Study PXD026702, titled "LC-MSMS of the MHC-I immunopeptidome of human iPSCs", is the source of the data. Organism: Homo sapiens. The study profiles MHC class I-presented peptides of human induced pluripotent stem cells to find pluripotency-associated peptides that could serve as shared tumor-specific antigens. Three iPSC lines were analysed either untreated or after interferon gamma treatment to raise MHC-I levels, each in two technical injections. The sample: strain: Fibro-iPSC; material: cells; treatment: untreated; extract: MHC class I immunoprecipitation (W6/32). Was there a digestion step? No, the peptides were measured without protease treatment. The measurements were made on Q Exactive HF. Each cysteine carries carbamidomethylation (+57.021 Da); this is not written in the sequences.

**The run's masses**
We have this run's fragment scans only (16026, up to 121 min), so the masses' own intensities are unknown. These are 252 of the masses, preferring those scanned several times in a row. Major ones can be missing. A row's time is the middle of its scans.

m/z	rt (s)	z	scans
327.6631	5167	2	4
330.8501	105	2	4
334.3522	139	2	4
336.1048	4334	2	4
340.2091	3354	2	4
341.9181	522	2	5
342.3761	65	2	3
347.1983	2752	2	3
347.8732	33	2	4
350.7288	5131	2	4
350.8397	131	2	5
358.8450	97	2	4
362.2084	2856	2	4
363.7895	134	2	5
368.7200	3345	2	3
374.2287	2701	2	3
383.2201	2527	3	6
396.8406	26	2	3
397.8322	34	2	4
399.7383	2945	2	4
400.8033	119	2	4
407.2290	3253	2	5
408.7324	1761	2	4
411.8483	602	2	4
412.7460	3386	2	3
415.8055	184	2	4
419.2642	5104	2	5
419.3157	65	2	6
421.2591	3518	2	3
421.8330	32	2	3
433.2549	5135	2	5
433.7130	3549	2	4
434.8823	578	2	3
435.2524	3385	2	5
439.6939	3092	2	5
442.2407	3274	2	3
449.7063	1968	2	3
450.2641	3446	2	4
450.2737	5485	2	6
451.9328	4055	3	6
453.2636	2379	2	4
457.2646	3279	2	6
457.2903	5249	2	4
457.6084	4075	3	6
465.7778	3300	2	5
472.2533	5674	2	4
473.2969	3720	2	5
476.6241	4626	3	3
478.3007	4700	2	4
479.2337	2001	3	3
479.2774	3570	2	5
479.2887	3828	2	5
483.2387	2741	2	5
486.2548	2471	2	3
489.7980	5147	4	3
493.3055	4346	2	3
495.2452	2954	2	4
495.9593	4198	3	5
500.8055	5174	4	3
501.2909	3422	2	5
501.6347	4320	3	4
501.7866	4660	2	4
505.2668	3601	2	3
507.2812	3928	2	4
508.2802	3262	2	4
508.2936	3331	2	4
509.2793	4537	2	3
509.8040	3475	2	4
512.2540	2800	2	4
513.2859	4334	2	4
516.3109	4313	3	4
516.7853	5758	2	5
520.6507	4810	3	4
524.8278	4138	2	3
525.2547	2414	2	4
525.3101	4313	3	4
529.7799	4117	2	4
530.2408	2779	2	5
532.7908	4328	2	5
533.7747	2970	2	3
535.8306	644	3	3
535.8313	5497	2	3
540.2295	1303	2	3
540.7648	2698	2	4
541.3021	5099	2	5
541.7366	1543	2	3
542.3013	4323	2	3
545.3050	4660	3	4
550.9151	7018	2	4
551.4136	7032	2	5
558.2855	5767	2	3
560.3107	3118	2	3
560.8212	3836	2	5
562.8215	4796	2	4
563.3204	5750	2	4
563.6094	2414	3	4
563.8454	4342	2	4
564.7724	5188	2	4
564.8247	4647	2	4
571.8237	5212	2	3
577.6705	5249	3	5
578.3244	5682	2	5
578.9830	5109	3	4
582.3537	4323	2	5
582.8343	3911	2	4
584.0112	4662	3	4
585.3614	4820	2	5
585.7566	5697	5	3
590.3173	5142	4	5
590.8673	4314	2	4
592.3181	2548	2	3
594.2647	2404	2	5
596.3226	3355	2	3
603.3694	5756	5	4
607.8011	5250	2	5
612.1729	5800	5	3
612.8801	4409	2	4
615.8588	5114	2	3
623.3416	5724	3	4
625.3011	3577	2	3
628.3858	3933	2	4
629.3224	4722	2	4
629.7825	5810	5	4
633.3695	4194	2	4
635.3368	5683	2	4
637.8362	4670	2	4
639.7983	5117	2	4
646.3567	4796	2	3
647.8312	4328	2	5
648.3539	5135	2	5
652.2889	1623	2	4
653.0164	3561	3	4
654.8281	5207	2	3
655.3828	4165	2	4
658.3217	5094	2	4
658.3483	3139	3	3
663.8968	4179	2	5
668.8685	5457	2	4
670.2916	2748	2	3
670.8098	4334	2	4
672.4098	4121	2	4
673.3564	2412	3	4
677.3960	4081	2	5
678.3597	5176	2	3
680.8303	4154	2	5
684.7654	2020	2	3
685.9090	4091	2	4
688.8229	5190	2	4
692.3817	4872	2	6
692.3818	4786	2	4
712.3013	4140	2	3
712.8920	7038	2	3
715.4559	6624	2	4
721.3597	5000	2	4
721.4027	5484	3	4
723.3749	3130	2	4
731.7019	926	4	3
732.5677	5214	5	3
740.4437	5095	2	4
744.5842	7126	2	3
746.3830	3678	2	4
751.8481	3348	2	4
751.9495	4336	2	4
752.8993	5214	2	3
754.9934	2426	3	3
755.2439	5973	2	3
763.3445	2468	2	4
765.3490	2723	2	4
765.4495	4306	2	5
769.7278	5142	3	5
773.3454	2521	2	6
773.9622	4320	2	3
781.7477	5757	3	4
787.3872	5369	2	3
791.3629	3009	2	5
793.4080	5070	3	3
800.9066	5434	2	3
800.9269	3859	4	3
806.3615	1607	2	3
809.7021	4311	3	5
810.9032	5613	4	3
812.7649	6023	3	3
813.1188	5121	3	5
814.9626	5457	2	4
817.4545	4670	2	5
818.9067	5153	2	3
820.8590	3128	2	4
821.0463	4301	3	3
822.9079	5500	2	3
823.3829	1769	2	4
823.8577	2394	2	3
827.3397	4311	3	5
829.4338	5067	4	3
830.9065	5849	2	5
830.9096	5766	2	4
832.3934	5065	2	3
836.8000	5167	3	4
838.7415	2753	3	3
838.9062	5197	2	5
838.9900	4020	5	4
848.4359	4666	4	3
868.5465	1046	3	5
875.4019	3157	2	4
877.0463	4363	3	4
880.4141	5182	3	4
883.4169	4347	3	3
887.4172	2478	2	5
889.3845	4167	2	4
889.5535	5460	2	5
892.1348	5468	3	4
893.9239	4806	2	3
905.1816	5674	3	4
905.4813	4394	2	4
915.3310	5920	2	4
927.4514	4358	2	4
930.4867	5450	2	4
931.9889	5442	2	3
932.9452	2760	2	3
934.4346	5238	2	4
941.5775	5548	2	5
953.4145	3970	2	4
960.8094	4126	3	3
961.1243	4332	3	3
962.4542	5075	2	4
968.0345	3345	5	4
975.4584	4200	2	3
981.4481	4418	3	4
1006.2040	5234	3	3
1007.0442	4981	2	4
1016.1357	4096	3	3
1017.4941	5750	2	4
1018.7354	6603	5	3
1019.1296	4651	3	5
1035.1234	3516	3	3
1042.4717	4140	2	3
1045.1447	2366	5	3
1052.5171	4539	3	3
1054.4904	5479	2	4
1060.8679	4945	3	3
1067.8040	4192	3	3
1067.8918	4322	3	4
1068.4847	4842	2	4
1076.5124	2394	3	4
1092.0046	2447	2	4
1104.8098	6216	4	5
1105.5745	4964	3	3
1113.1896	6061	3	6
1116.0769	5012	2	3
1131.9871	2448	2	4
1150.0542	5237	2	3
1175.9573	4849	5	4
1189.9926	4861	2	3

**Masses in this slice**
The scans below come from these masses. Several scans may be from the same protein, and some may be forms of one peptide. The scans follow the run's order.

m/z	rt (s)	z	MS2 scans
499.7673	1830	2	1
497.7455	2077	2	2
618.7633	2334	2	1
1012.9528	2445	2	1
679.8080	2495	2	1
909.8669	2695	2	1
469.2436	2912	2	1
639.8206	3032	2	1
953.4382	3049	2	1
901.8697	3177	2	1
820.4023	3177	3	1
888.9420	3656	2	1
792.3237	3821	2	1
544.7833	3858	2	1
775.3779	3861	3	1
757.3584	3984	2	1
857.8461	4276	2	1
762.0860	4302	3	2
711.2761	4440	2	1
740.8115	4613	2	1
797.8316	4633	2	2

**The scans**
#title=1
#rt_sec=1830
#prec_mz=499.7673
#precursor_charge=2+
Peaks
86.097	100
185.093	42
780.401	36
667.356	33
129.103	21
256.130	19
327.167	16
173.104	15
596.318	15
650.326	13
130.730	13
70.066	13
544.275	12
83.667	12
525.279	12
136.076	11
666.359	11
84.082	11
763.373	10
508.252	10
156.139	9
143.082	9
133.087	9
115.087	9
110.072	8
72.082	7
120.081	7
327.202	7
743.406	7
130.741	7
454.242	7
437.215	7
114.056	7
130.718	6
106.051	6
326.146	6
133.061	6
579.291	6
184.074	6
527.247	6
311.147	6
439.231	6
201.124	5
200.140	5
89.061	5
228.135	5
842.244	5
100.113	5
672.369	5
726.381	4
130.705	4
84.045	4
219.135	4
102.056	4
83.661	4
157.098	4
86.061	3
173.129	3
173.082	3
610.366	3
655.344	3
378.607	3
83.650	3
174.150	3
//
Fragment annotation: 106.051 -> y1, 219.135 -> y2, 544.275 -> y5, 672.369 -> y6, 743.406 -> y7, 114.056 -> b1, 185.093 -> b2, 256.130 -> b3, 327.167 -> b4, 228.135 -> b5²⁺, 666.359 -> b7, 780.401 -> b8, 201.124 -> y2-H2O, 527.247 -> y5-NH3, 655.344 -> y6-NH3, 726.381 -> y7-NH3, 763.373 -> b8-NH3, 86.061 -> a1, 157.098 -> a2, 115.087 -> internal AA-CO, 143.082 -> internal AA, 200.140 -> internal AK, 326.146 -> internal PNN, 439.231 -> internal PNNL, 454.242 -> internal KPNN, 70.066 -> immonium P, 84.082 -> immonium K-NH3, 86.097 -> immonium L/I
Best hit: [Acetyl]-AAAAKPNNLS
ID confidence: 0.99
Source protein: Sorbitol dehydrogenase (SORD, Q00796)

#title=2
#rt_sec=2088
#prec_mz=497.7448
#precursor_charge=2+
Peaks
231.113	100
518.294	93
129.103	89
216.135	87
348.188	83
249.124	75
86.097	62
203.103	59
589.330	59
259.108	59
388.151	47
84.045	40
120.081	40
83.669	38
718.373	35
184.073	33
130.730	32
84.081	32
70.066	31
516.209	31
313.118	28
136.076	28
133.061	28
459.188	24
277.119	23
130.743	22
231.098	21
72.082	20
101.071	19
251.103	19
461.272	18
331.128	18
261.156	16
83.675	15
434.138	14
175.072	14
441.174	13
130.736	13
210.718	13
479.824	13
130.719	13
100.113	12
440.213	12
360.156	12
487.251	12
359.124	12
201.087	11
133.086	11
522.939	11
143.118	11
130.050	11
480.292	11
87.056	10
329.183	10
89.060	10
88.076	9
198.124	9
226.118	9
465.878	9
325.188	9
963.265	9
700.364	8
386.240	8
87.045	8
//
Fragment annotation: 133.061 -> y1, 261.156 -> y2, 348.188 -> y3, 461.272 -> y4, 518.294 -> y5, 589.330 -> y6, 718.373 -> y7, 277.119 -> b2, 700.364 -> y7-H2O, 259.108 -> b2-H2O, 388.151 -> b3-H2O, 459.188 -> b4-H2O, 516.209 -> b5-H2O, 249.124 -> a2, 329.183 -> internal AGIS, 386.240 -> internal GISK, 84.045 -> immonium E-H2O, 84.081 -> immonium K-NH3, 86.097 -> immonium L/I, 87.056 -> immonium N, 120.081 -> immonium F
Best hit: EFEAGISKN
ID confidence: 0.99
Source protein: Elongation factor 1-alpha 1 (EEF1A1, P68104) (or a close relative)

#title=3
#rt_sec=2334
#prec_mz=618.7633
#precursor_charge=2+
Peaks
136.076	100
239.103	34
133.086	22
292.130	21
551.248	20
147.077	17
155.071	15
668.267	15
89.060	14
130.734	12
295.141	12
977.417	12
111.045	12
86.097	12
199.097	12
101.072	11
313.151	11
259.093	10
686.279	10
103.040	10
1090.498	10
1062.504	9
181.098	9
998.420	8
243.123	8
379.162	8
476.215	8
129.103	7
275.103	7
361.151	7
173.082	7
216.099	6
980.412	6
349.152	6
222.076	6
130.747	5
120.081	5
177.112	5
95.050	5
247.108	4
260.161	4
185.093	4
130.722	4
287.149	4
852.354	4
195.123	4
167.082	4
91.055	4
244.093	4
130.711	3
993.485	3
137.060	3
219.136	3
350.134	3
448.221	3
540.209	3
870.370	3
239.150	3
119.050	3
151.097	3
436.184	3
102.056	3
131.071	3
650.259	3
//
Fragment annotation: 239.103 -> y2, 551.248 -> y5, 292.130 -> b2, 379.162 -> b3, 686.279 -> b6, 870.370 -> b8, 998.420 -> b9, 349.152 -> y3-H2O, 350.134 -> y3-NH3, 436.184 -> y4-H2O, 275.103 -> b2-NH3, 361.151 -> b3-H2O, 668.267 -> b6-H2O, 852.354 -> b8-H2O, 980.412 -> b9-H2O, 167.082 -> internal SP-H2O, 185.093 -> internal SP, 216.099 -> internal QS, 295.141 -> internal PSQ-H2O, 313.151 -> internal PSQ, 476.215 -> internal PSQY, 101.072 -> immonium Q, 136.076 -> immonium Y
Best hit: YQSYGSPSQYG
ID confidence: 0.99
Source protein: Leukocyte receptor cluster member 8 (LENG8, Q96PV6)

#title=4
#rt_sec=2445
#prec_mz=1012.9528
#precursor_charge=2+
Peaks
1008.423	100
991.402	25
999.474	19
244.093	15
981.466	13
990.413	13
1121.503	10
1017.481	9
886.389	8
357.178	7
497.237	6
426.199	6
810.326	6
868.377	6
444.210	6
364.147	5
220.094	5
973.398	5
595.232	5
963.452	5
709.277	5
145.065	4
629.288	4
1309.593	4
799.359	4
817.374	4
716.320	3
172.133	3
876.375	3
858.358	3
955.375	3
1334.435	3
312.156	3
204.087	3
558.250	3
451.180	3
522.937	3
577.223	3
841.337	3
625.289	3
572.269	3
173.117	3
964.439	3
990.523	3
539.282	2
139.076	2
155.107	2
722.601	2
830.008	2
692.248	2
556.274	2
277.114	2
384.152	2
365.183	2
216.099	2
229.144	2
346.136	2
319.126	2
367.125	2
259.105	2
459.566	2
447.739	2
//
Fragment annotation: 220.094 -> y2, 277.114 -> y3, 364.147 -> y4, 451.180 -> y5, 595.232 -> y7, 709.277 -> y8, 810.326 -> y9, 1008.423 -> y11, 1121.503 -> y12, 1309.593 -> y14, 244.093 -> b2, 357.178 -> b3, 444.210 -> b4, 572.269 -> b6, 629.288 -> b7, 716.320 -> b8, 817.374 -> b9, 1017.481 -> b11, 259.105 -> y3-H2O, 346.136 -> y4-H2O, 577.223 -> y7-H2O, 692.248 -> y8-NH3, 990.413 -> y11-H2O, 991.402 -> y11-NH3, 426.199 -> b4-H2O, 497.237 -> b5-H2O, 799.359 -> b9-H2O, 886.389 -> b10-H2O, 999.474 -> b11-H2O, 216.099 -> a2, 319.126 -> internal GSSS, 558.250 -> internal PTTNGS
Best hit: DQLSAGGSTSLPTTNGSSSGSN
ID confidence: 0.99
Source protein: E3 SUMO-protein ligase PIAS1 (PIAS1, O75925)

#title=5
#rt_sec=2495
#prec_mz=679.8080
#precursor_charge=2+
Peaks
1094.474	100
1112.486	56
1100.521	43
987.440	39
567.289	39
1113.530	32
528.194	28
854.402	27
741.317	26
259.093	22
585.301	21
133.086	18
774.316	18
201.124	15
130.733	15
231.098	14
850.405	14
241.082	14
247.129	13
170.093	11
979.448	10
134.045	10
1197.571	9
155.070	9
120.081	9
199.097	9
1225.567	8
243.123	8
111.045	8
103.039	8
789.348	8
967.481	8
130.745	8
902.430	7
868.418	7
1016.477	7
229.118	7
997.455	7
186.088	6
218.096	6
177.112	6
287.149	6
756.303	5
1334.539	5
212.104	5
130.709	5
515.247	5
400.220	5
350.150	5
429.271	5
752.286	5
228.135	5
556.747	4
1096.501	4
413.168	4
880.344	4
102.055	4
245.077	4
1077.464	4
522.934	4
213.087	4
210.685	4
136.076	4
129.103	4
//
Fragment annotation: 134.045 -> y1, 247.129 -> y2, 774.316 -> y7, 987.440 -> y9, 1100.521 -> y10, 259.093 -> b2, 585.301 -> b5, 868.418 -> b8, 997.455 -> b9, 1112.486 -> b10, 556.747 -> b10²⁺, 1225.567 -> b11, 229.118 -> y2-H2O, 756.303 -> y7-H2O, 241.082 -> b2-H2O, 567.289 -> b5-H2O, 850.405 -> b8-H2O, 979.448 -> b9-H2O, 1094.474 -> b10-H2O, 102.055 -> a1, 231.098 -> a2, 1197.571 -> a11, 245.077 -> internal ED, 413.168 -> internal PGEE, 528.194 -> internal PGEED
Best hit: EELGRPGEEDLD
ID confidence: 0.99
Source protein: Zinc finger MYM-type protein 3 (ZMYM3, Q14202)

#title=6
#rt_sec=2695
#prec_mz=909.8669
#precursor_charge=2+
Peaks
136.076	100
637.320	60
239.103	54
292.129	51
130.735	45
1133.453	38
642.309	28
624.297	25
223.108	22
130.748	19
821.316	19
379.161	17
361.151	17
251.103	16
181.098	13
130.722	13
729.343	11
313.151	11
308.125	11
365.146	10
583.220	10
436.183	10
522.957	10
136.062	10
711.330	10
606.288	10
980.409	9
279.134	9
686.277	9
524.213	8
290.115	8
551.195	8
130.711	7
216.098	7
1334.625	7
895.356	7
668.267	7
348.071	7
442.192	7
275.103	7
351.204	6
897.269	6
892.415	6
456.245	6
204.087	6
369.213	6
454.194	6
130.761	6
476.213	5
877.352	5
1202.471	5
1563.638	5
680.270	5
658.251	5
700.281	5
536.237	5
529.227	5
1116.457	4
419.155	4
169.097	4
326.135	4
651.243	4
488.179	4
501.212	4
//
Against scan 3, this peptide measures about 582.21 Da heavier. Shared peaks include scan 3's b2, b3, b6 and y2. Moved by the same mass: that scan's y5 to 1133.453 (y11 here).
Fragment annotation: 239.103 -> y2, 326.135 -> y3, 454.194 -> y5, 658.251 -> y7, 821.316 -> y8, 1133.453 -> y11, 292.129 -> b2, 379.161 -> b3, 686.277 -> b6, 308.125 -> y3-H2O, 365.146 -> y4-H2O, 436.183 -> y5-H2O, 583.220 -> y6-H2O, 1202.471 -> y12-H2O, 275.103 -> b2-NH3, 361.151 -> b3-H2O, 524.213 -> b4-H2O, 668.267 -> b6-H2O, 980.409 -> b9-H2O, 216.098 -> internal QS, 223.108 -> internal SY-CO, 251.103 -> internal SY, 313.151 -> internal PSQ, 476.213 -> internal PSQY, 680.270 -> internal PSQYGM[Oxidation], 136.076 -> immonium Y
Best hit: YQSYGSPSQYGM[Oxidation]AGSYG
ID confidence: 0.99
Source protein: Leukocyte receptor cluster member 8 (LENG8, Q96PV6)

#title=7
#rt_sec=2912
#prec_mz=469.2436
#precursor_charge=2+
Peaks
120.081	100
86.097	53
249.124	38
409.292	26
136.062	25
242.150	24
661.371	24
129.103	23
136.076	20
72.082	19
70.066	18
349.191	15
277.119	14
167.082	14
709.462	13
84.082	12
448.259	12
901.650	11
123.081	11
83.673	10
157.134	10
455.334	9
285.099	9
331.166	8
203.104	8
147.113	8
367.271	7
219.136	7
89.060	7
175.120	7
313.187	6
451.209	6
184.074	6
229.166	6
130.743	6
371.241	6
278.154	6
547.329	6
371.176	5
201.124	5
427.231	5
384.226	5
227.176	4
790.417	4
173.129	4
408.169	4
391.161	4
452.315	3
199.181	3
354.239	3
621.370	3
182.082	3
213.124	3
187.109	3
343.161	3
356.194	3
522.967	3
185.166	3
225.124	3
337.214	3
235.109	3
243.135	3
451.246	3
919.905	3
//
Fragment annotation: 147.113 -> y1, 278.154 -> y2, 349.191 -> y3, 448.259 -> y4, 547.329 -> y5, 661.371 -> y6, 790.417 -> y7, 277.119 -> b2, 391.161 -> b3, 129.103 -> y1-H2O, 249.124 -> a2, 313.187 -> internal NVV, 343.161 -> internal ENV, 384.226 -> internal NVVA, 72.082 -> immonium V, 84.082 -> immonium K-NH3, 120.081 -> immonium F
Best hit: FENVVAMK
ID confidence: 0.99
Source protein: DNA (cytosine-5)-methyltransferase 3B (DNMT3B, Q9UBC3)

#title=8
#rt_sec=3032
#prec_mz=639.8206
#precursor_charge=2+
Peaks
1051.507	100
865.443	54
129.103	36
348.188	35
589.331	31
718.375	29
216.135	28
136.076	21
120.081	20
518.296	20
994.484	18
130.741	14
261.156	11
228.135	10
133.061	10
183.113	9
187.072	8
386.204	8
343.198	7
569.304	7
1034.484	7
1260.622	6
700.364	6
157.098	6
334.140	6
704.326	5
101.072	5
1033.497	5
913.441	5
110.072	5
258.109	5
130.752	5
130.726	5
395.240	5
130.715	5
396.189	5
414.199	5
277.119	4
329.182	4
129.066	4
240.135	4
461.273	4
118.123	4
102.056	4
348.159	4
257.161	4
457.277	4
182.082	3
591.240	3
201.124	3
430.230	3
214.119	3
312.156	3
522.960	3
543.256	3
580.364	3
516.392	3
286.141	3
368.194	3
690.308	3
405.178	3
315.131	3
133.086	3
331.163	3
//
Compared with scan 2, the neutral mass is about 284.15 Da heavier. Shared peaks include scan 2's y1, y2, y3, y4, y5, y6 and y7.
Fragment annotation: 133.061 -> y1, 261.156 -> y2, 348.188 -> y3, 461.273 -> y4, 518.296 -> y5, 589.331 -> y6, 718.375 -> y7, 865.443 -> y8, 994.484 -> y9, 1051.507 -> y10, 129.066 -> b2, 228.135 -> b3, 414.199 -> b5, 690.308 -> b7, 331.163 -> y3-NH3, 700.364 -> y7-H2O, 1033.497 -> y10-H2O, 1034.484 -> y10-NH3, 396.189 -> b5-H2O, 543.256 -> b6-H2O, 913.441 -> b10-H2O, 101.072 -> a2, 386.204 -> a5, 129.103 -> internal GV-CO, 157.098 -> internal GV, 183.113 -> internal IS-H2O, 187.072 -> internal GE, 201.124 -> internal IS, 214.119 -> internal GVG, 216.135 -> internal SK, 258.109 -> internal EAG, 277.119 -> internal EF, 286.141 -> internal VGE, 329.182 -> internal AGIS, 334.140 -> internal GEF, 348.159 -> internal FEA, 405.178 -> internal FEAG, 102.056 -> immonium E, 120.081 -> immonium F
Best hit: AGVGEFEAGISKN
ID confidence: 0.99
Source protein: Elongation factor 1-alpha 1 (EEF1A1, P68104) (or a close relative)

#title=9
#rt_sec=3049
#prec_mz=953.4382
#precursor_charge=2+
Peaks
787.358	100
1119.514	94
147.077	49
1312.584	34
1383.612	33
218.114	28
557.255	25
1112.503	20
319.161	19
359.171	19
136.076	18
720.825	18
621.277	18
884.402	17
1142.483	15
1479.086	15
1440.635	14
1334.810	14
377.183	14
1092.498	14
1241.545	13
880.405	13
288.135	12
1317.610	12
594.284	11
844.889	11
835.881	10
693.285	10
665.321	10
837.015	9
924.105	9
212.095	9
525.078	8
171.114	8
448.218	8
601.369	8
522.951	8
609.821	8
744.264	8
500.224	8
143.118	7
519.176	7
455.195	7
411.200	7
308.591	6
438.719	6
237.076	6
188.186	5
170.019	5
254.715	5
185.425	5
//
Fragment annotation: 147.077 -> y1, 218.114 -> y2, 319.161 -> y3, 594.284 -> y6, 665.321 -> y7, 1119.514 -> y11, 171.114 -> b2, 787.358 -> b8, 1112.503 -> b11, 1241.545 -> b12, 621.277 -> b12²⁺, 1312.584 -> b13, 1383.612 -> b14, 1440.635 -> b15, 720.825 -> b15²⁺, 844.889 -> b17²⁺, 880.405 -> b18²⁺, 448.218 -> y4-H2O, 835.881 -> b17-H2O²⁺, 143.118 -> a2, 377.183 -> internal AGFT, 455.195 -> internal PPME
Best hit: VAGDSKNDPPMEAAGFTAQ
ID confidence: 0.99
Source protein: Elongation factor 1-alpha 1 (EEF1A1, P68104) (or a close relative)

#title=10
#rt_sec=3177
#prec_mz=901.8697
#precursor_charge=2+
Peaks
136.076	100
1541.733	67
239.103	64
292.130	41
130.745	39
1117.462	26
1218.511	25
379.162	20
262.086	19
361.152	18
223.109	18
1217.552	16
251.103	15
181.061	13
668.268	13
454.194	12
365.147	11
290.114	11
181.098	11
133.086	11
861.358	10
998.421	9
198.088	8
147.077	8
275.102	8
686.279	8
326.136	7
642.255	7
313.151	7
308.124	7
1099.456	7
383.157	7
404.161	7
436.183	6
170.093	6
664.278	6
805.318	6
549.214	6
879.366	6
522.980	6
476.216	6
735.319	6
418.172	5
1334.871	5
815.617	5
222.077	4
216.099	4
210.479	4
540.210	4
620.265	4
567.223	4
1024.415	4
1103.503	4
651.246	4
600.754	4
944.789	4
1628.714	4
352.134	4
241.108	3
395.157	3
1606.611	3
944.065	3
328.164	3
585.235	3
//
Against scan 6, this peptide measures about 15.99 Da lighter. The peaks in common include that scan's b2, b3, b6, y2, y3 and y5. Shifted by that mass: scan 6's y7 to 642.255, y8 to 805.318, y11 to 1117.462.
Fragment annotation: 239.103 -> y2, 326.136 -> y3, 383.157 -> y4, 454.194 -> y5, 585.235 -> y6, 642.255 -> y7, 805.318 -> y8, 1117.462 -> y11, 292.130 -> b2, 379.162 -> b3, 686.279 -> b6, 998.421 -> b9, 1218.511 -> b11, 308.124 -> y3-H2O, 365.147 -> y4-H2O, 436.183 -> y5-H2O, 567.223 -> y6-H2O, 1099.456 -> y11-H2O, 275.102 -> b2-NH3, 361.152 -> b3-H2O, 668.268 -> b6-H2O, 198.088 -> internal QS-H2O, 216.099 -> internal QS, 223.109 -> internal SY-CO, 251.103 -> internal SY, 313.151 -> internal PSQ, 352.134 -> internal YGM, 395.157 -> internal SYGS, 476.216 -> internal PSQY, 664.278 -> internal PSQYGM, 136.076 -> immonium Y
Best hit: YQSYGSPSQYGMAGSYG
ID confidence: 0.99
Source protein: Leukocyte receptor cluster member 8 (LENG8, Q96PV6)

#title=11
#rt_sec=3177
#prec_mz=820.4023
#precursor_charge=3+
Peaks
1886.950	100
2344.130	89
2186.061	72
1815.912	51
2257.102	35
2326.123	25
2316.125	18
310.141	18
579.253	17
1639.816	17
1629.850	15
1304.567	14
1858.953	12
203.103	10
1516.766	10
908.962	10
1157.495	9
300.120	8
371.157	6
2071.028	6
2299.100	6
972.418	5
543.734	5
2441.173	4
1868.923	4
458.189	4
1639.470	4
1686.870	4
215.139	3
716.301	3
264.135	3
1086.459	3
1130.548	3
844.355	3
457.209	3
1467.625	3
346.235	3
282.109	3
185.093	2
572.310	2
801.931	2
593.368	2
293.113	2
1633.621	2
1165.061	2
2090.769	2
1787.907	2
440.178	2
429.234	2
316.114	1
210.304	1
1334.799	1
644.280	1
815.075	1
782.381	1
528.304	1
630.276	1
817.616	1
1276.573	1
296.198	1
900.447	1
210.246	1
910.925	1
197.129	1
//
Fragment annotation: 203.103 -> y2, 1516.766 -> b12, 1629.850 -> b13, 1686.870 -> b14, 1815.912 -> b15, 1886.950 -> b16, 2071.028 -> b18, 2186.061 -> b19, 2257.102 -> b20, 2344.130 -> b21, 185.093 -> y2-H2O, 371.157 -> y4-H2O, 458.189 -> y5-H2O, 1868.923 -> b16-H2O, 2326.123 -> b21-H2O, 1787.907 -> a15, 1858.953 -> a16, 2316.125 -> a21, 282.109 -> internal PSD-H2O, 300.120 -> internal PSD
Best hit: SNRQTRLEFQQQLGEAPSDASP
ID confidence: 0.90
Source protein: Bublin coiled-coil protein (BBLN, Q9BUW7)

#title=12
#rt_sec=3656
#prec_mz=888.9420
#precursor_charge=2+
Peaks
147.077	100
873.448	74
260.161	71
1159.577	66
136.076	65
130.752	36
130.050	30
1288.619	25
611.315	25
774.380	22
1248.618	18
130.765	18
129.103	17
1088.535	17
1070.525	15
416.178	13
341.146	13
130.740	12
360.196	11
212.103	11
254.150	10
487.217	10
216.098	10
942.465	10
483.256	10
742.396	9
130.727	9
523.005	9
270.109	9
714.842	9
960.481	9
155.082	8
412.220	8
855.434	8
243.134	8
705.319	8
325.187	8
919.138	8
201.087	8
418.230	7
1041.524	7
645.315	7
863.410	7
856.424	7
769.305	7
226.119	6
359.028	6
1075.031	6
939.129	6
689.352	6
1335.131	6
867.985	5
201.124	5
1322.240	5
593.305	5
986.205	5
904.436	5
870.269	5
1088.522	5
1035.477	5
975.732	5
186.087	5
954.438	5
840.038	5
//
Fragment annotation: 147.077 -> y1, 260.161 -> y2, 418.230 -> y4, 689.352 -> y7, 904.436 -> y9, 155.082 -> b2, 254.150 -> b3, 325.187 -> b4, 412.220 -> b5, 483.256 -> b6, 611.315 -> b7, 774.380 -> b8, 873.448 -> b9, 960.481 -> b10, 1088.535 -> b11, 1159.577 -> b12, 1288.619 -> b13, 130.050 -> y1-NH3, 243.134 -> y2-NH3, 593.305 -> b7-H2O, 855.434 -> b9-H2O, 856.424 -> b9-NH3, 942.465 -> b10-H2O, 1070.525 -> b11-H2O, 201.087 -> internal AE, 216.098 -> internal SQ, 416.178 -> internal SQAE, 136.076 -> immonium Y
Best hit: GPVASAQYVSQAEASALQ
ID confidence: 0.99
Source protein: Leukocyte receptor cluster member 8 (LENG8, Q96PV6)

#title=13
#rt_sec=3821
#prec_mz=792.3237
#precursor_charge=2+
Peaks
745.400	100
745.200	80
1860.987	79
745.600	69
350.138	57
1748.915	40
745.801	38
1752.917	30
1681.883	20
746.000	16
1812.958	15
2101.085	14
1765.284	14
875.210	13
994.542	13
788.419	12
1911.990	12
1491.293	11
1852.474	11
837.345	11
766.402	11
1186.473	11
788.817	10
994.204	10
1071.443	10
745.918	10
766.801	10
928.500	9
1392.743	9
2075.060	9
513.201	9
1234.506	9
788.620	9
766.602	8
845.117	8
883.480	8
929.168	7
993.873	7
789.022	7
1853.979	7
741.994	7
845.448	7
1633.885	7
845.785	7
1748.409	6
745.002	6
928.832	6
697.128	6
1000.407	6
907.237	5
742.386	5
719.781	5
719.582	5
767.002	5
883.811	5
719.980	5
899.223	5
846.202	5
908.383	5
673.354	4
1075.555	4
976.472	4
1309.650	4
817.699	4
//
Fragment annotation: 350.138 -> y3, 513.201 -> y4, 1186.473 -> y9, 908.383 -> b7, 1071.443 -> b8, 1234.506 -> b9
Best hit: YAYPYSYYYPM[Oxidation]S
ID confidence: 0.85
Source protein: Leukocyte receptor cluster member 8 (LENG8, Q96PV6)

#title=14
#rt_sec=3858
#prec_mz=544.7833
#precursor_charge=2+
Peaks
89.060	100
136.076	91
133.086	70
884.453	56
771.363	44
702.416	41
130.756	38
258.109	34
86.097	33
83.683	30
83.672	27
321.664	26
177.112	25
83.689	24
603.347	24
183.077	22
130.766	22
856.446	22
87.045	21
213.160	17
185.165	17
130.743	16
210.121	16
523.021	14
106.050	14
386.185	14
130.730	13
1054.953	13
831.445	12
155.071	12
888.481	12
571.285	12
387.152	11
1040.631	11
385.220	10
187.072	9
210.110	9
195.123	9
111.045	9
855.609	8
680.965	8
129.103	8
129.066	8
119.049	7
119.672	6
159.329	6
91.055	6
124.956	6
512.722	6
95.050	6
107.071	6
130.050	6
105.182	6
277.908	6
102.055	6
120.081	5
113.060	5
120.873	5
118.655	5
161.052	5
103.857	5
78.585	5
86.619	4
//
Fragment annotation: 106.050 -> y1, 603.347 -> y5, 702.416 -> y6, 888.481 -> y8, 130.050 -> b1, 258.109 -> b3, 387.152 -> b4, 771.363 -> b7, 386.185 -> b7²⁺, 884.453 -> b8, 183.077 -> b2-H2O, 102.055 -> a1, 385.220 -> internal VER, 86.097 -> immonium L/I
Best hit: [Acetyl]-SAGEVERLVS
ID confidence: 0.99
Source protein: Pre-mRNA 3'-end-processing factor FIP1 (FIP1L1, Q6UN15)

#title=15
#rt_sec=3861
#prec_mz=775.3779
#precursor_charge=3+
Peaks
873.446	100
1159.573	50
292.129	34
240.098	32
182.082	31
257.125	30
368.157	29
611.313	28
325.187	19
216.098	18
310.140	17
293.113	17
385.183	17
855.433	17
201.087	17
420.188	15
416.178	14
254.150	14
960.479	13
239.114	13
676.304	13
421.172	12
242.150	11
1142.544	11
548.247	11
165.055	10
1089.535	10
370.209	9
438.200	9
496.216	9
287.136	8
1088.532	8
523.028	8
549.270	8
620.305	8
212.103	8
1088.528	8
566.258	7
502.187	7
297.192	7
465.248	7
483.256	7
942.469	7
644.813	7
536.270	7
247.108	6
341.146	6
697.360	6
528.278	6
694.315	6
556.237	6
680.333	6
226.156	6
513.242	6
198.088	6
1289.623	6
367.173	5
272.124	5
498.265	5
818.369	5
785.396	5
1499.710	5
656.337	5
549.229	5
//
Against scan 12, the neutral mass is about 547.24 Da heavier. Shared peaks include scan 12's b3, b4, b6, b7, b9, b10, b11 and b12. Moved by the same mass: that scan's y1 to 694.315 (y5 here).
Fragment annotation: 182.082 -> y1, 310.140 -> y2, 438.200 -> y3, 566.258 -> y4, 694.315 -> y5, 254.150 -> b3, 325.187 -> b4, 483.256 -> b6, 611.313 -> b7, 873.446 -> b9, 960.479 -> b10, 1088.532 -> b11, 1159.573 -> b12, 292.129 -> y2-H2O, 293.113 -> y2-NH3, 420.188 -> y3-H2O, 421.172 -> y3-NH3, 548.247 -> y4-H2O, 549.229 -> y4-NH3, 465.248 -> b6-H2O, 855.433 -> b9-H2O, 942.469 -> b10-H2O, 1142.544 -> b12-NH3, 1499.710 -> b16-H2O, 226.156 -> a3, 297.192 -> a4, 198.088 -> internal SQ-H2O, 201.087 -> internal AE, 216.098 -> internal SQ, 242.150 -> internal LQ, 257.125 -> internal QQ, 272.124 -> internal AEA, 287.136 -> internal SAQ, 370.209 -> internal LQQ, 385.183 -> internal QQQ, 416.178 -> internal SQAE, 498.265 -> internal LQQQ, 513.242 -> internal QQQQ, 1089.535 -> b11 isotope
Best hit: GPVASAQYVSQAEASALQQQQY
ID confidence: 0.99
Source protein: Leukocyte receptor cluster member 8 (LENG8, Q96PV6)

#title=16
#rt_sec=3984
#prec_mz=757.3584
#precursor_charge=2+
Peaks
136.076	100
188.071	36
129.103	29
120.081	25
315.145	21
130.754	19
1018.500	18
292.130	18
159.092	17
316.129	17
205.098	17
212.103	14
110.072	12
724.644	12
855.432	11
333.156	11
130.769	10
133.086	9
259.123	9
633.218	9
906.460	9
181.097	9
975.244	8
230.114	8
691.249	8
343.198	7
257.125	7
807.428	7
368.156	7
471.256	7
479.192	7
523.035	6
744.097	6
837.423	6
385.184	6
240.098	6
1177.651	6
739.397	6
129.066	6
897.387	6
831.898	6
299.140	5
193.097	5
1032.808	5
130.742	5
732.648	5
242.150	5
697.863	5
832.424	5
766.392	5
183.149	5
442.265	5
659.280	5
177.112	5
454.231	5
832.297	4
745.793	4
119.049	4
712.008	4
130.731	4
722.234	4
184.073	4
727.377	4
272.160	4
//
Fragment annotation: 205.098 -> y1, 333.156 -> y2, 659.280 -> y4, 230.114 -> b3, 343.198 -> b4, 471.256 -> b5, 727.377 -> b7, 855.432 -> b8, 1018.500 -> b9, 315.145 -> y2-H2O, 316.129 -> y2-NH3, 479.192 -> y3-NH3, 212.103 -> b3-H2O, 454.231 -> b5-NH3, 837.423 -> b8-H2O, 272.160 -> internal SAL, 385.184 -> internal QQQ, 136.076 -> immonium Y, 159.092 -> immonium W
Best hit: ASALQQQQYYQW
ID confidence: 0.99
Source protein: Leukocyte receptor cluster member 8 (LENG8, Q96PV6)

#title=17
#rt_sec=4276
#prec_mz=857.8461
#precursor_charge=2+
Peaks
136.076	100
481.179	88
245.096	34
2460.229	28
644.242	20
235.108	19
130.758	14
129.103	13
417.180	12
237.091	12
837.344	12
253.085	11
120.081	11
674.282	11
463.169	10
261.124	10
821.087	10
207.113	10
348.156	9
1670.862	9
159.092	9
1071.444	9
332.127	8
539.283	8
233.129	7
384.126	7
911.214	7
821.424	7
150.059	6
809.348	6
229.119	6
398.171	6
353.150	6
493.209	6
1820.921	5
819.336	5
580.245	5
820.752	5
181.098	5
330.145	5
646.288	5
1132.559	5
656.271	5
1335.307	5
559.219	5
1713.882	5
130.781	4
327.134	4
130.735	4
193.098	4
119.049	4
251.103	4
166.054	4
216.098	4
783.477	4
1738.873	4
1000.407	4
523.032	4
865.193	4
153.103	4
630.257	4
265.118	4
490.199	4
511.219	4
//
Relative to scan 13, the neutral mass is about 131.04 Da heavier. Shared peaks include scan 13's b8. Shifted by that mass: scan 13's y3 to 481.179 (y4 here), y4 to 644.242 (y5 here).
Fragment annotation: 150.059 -> y1, 237.091 -> y2, 384.126 -> y3, 481.179 -> y4, 644.242 -> y5, 235.108 -> b2, 398.171 -> b3, 1071.444 -> b8, 417.180 -> y4-CH4SO, 463.169 -> y4-H2O, 580.245 -> y5-CH4SO, 207.113 -> a2, 233.129 -> internal YP-CO, 245.096 -> internal PM[Oxidation], 251.103 -> internal YS, 261.124 -> internal YP, 327.134 -> internal YY, 330.145 -> internal PYS-H2O, 332.127 -> internal PM[Oxidation]S, 348.156 -> internal PYS, 490.199 -> internal YYY, 511.219 -> internal YPYS, 674.282 -> internal PYSYY, 837.344 -> internal PYSYYY, 136.076 -> immonium Y
Best hit: YAYPYSYYYPM[Oxidation]SM
ID confidence: 0.80
Close rivals: YAYPYSYYYPMSM[Oxidation] (confidence 0.20)
Source protein: Leukocyte receptor cluster member 8 (LENG8, Q96PV6)

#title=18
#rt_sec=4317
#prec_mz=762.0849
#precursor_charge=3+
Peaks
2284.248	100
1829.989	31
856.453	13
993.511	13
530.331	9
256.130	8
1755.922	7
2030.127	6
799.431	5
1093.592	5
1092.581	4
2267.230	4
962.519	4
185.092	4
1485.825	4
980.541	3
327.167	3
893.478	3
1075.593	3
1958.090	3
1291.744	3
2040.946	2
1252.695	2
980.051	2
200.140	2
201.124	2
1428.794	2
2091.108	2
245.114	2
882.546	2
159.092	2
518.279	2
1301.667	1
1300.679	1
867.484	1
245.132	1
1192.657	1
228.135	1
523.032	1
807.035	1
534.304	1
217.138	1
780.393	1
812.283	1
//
Compared with scan 1, the neutral mass is about 1285.71 Da heavier. The peaks in common include that scan's b2, b3, b4, b5²⁺ and b8. Moved by the same mass: scan 1's y5 to 1829.989 (y17 here), y6 to 1958.090 (y18 here).
Fragment annotation: 530.331 -> y4, 799.431 -> y7, 856.453 -> y8, 993.511 -> y9, 1092.581 -> y10, 1829.989 -> y17, 1958.090 -> y18, 185.092 -> b2, 256.130 -> b3, 327.167 -> b4, 228.135 -> b5²⁺, 780.393 -> b8, 893.478 -> b9, 1093.592 -> b11, 1192.657 -> b12, 1291.744 -> b13, 1428.794 -> b14, 1485.825 -> b15, 534.304 -> b6-H2O, 1075.593 -> b11-H2O, 2284.248 -> precursor, 200.140 -> internal AK, 201.124 -> internal LS
Best hit: [Acetyl]-AAAAKPNNLSLVVHGPGDLRLE
ID confidence: 0.99
Source protein: Sorbitol dehydrogenase (SORD, Q00796)

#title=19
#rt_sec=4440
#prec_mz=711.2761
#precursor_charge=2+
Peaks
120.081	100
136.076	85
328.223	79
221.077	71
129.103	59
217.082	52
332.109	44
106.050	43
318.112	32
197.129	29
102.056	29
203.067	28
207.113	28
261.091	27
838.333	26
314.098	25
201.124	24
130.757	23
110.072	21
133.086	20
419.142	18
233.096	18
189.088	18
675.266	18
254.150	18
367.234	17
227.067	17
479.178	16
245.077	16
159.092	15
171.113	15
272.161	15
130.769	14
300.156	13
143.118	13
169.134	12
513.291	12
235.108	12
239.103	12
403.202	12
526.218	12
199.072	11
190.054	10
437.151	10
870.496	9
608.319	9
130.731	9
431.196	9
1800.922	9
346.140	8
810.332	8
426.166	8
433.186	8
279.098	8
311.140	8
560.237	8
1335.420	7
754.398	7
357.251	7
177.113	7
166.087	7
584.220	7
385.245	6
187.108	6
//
Fragment annotation: 106.050 -> y1, 221.077 -> y2, 437.151 -> y4, 584.220 -> y5, 261.091 -> b2, 318.112 -> b3, 431.196 -> b4, 560.237 -> b5, 675.266 -> b6, 838.333 -> b7, 203.067 -> y2-H2O, 332.109 -> y3-H2O, 419.142 -> y4-H2O, 233.096 -> a2, 403.202 -> a4, 810.332 -> a7, 143.118 -> internal GL-CO, 171.113 -> internal GL, 189.088 -> internal SE-CO, 199.072 -> internal SE-H2O, 207.113 -> internal FS-CO, 217.082 -> internal SE, 227.067 -> internal ED-H2O, 235.108 -> internal FS, 245.077 -> internal ED, 279.098 -> internal DY, 300.156 -> internal EGL, 311.140 -> internal YF, 426.166 -> internal DYF, 479.178 -> internal FSED, 102.056 -> immonium E, 120.081 -> immonium F, 136.076 -> immonium Y
Best hit: MEGLEDYFSEDS
ID confidence: 0.99
Source protein: DNA primase large subunit (PRIM2, P49643)

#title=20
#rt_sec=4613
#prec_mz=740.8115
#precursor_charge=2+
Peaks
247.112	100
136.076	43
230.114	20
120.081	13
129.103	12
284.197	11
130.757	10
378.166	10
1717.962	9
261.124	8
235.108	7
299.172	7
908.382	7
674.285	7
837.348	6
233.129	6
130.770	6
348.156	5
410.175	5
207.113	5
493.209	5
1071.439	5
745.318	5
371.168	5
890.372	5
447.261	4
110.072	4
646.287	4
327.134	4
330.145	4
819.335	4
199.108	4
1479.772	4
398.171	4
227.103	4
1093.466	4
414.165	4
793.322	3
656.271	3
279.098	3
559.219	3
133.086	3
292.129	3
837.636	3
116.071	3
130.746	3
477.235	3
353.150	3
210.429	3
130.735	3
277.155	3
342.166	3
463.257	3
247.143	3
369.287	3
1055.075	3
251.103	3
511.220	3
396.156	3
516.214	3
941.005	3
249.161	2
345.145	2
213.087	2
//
Compared with scan 13, this peptide measures about 103.02 Da lighter. Shared peaks include scan 13's b7 and b8. Moved by the same mass: that scan's y3 to 247.112 (y2 here), y4 to 410.175 (y3 here).
Fragment annotation: 247.112 -> y2, 410.175 -> y3, 235.108 -> b2, 398.171 -> b3, 745.318 -> b6, 908.382 -> b7, 1071.439 -> b8, 890.372 -> b7-H2O, 207.113 -> a2, 233.129 -> internal YP-CO, 251.103 -> internal YS, 261.124 -> internal YP, 327.134 -> internal YY, 330.145 -> internal PYS-H2O, 348.156 -> internal PYS, 396.156 -> internal YSY-H2O, 414.165 -> internal YSY, 511.220 -> internal YPYS, 674.285 -> internal PYSYY, 837.348 -> internal PYSYYY, 136.076 -> immonium Y
Best hit: YAYPYSYYYPM
ID confidence: 0.99
Source protein: Leukocyte receptor cluster member 8 (LENG8, Q96PV6)

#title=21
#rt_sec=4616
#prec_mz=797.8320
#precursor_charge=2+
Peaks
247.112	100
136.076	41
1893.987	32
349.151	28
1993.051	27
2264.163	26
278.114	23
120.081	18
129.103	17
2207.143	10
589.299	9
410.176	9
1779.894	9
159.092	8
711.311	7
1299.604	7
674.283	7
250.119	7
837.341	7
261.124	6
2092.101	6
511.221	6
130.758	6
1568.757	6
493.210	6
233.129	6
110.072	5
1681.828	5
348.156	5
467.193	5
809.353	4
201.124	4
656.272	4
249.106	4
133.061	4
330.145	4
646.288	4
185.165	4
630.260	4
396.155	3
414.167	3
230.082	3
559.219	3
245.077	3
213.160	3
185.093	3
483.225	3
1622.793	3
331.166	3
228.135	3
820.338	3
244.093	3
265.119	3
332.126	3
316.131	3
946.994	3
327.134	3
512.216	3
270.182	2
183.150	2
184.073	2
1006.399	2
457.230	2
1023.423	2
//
Relative to scan 20, the neutral mass is about 114.04 Da heavier. Shared peaks include scan 20's y2 and y3. Moved by the same mass: that scan's b2 to 349.151 (b3 here), b3 to 512.216 (b4 here).
Fragment annotation: 247.112 -> y2, 410.176 -> y3, 278.114 -> b2, 349.151 -> b3, 512.216 -> b4, 332.126 -> b3-NH3, 250.119 -> a2, 330.145 -> internal PYS-H2O, 348.156 -> internal PYS, 396.155 -> internal YSY-H2O, 414.167 -> internal YSY, 511.221 -> internal YPYS, 674.283 -> internal PYSYY, 136.076 -> immonium Y
Best hit: NYAYPYSYYYPM
ID confidence: 0.90
Source protein: Leukocyte receptor cluster member 8 (LENG8, Q96PV6)

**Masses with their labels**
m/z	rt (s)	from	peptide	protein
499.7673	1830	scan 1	[Acetyl]-AAAAKPNNLS	SORD
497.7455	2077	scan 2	EFEAGISKN	EEF1A1 (or a close relative)
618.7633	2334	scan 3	YQSYGSPSQYG	LENG8
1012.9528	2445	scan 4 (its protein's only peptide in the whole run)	DQLSAGGSTSLPTTNGSSSGSN	PIAS1 (rests on one peptide)
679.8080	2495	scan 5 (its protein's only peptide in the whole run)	EELGRPGEEDLD	ZMYM3 (rests on one peptide)
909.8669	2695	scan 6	YQSYGSPSQYGM[Oxidation]AGSYG	LENG8
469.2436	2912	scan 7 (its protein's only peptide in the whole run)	FENVVAMK	DNMT3B (rests on one peptide)
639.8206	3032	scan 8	AGVGEFEAGISKN	EEF1A1 (or a close relative)
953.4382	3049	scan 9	VAGDSKNDPPMEAAGFTAQ	EEF1A1 (or a close relative)
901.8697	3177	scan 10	YQSYGSPSQYGMAGSYG	LENG8
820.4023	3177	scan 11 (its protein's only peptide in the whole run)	SNRQTRLEFQQQLGEAPSDASP	BBLN (rests on one peptide)
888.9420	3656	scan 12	GPVASAQYVSQAEASALQ	LENG8
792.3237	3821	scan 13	YAYPYSYYYPM[Oxidation]S	LENG8
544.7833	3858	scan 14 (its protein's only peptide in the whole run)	[Acetyl]-SAGEVERLVS	FIP1L1 (rests on one peptide)
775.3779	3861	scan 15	GPVASAQYVSQAEASALQQQQY	LENG8
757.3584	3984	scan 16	ASALQQQQYYQW	LENG8
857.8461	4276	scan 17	YAYPYSYYYPM[Oxidation]SM (site uncertain)	LENG8
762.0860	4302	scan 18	[Acetyl]-AAAAKPNNLSLVVHGPGDLRLE	SORD
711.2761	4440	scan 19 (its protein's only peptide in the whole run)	MEGLEDYFSEDS	PRIM2 (rests on one peptide)
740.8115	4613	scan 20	YAYPYSYYYPM	LENG8
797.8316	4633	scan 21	NYAYPYSYYYPM	LENG8

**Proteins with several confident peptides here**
- Scans 1 and 18: 2 peptides of Sorbitol dehydrogenase (SORD, Q00796). These scans cover residues 2-23 of its 357 residues.
- Scans 2, 8 and 9: 3 peptides of Elongation factor 1-alpha 1 (EEF1A1, P68104). These scans cover residues 118-130 and 325-343 of its 462 residues. Each could also come from a close relative.
- Scans 3, 6, 10, 12, 13, 15, 16, 17, 20 and 21: 9 peptides of Leukocyte receptor cluster member 8 (LENG8, Q96PV6). These scans cover residues 65-89 and 94-124 of its 800 residues.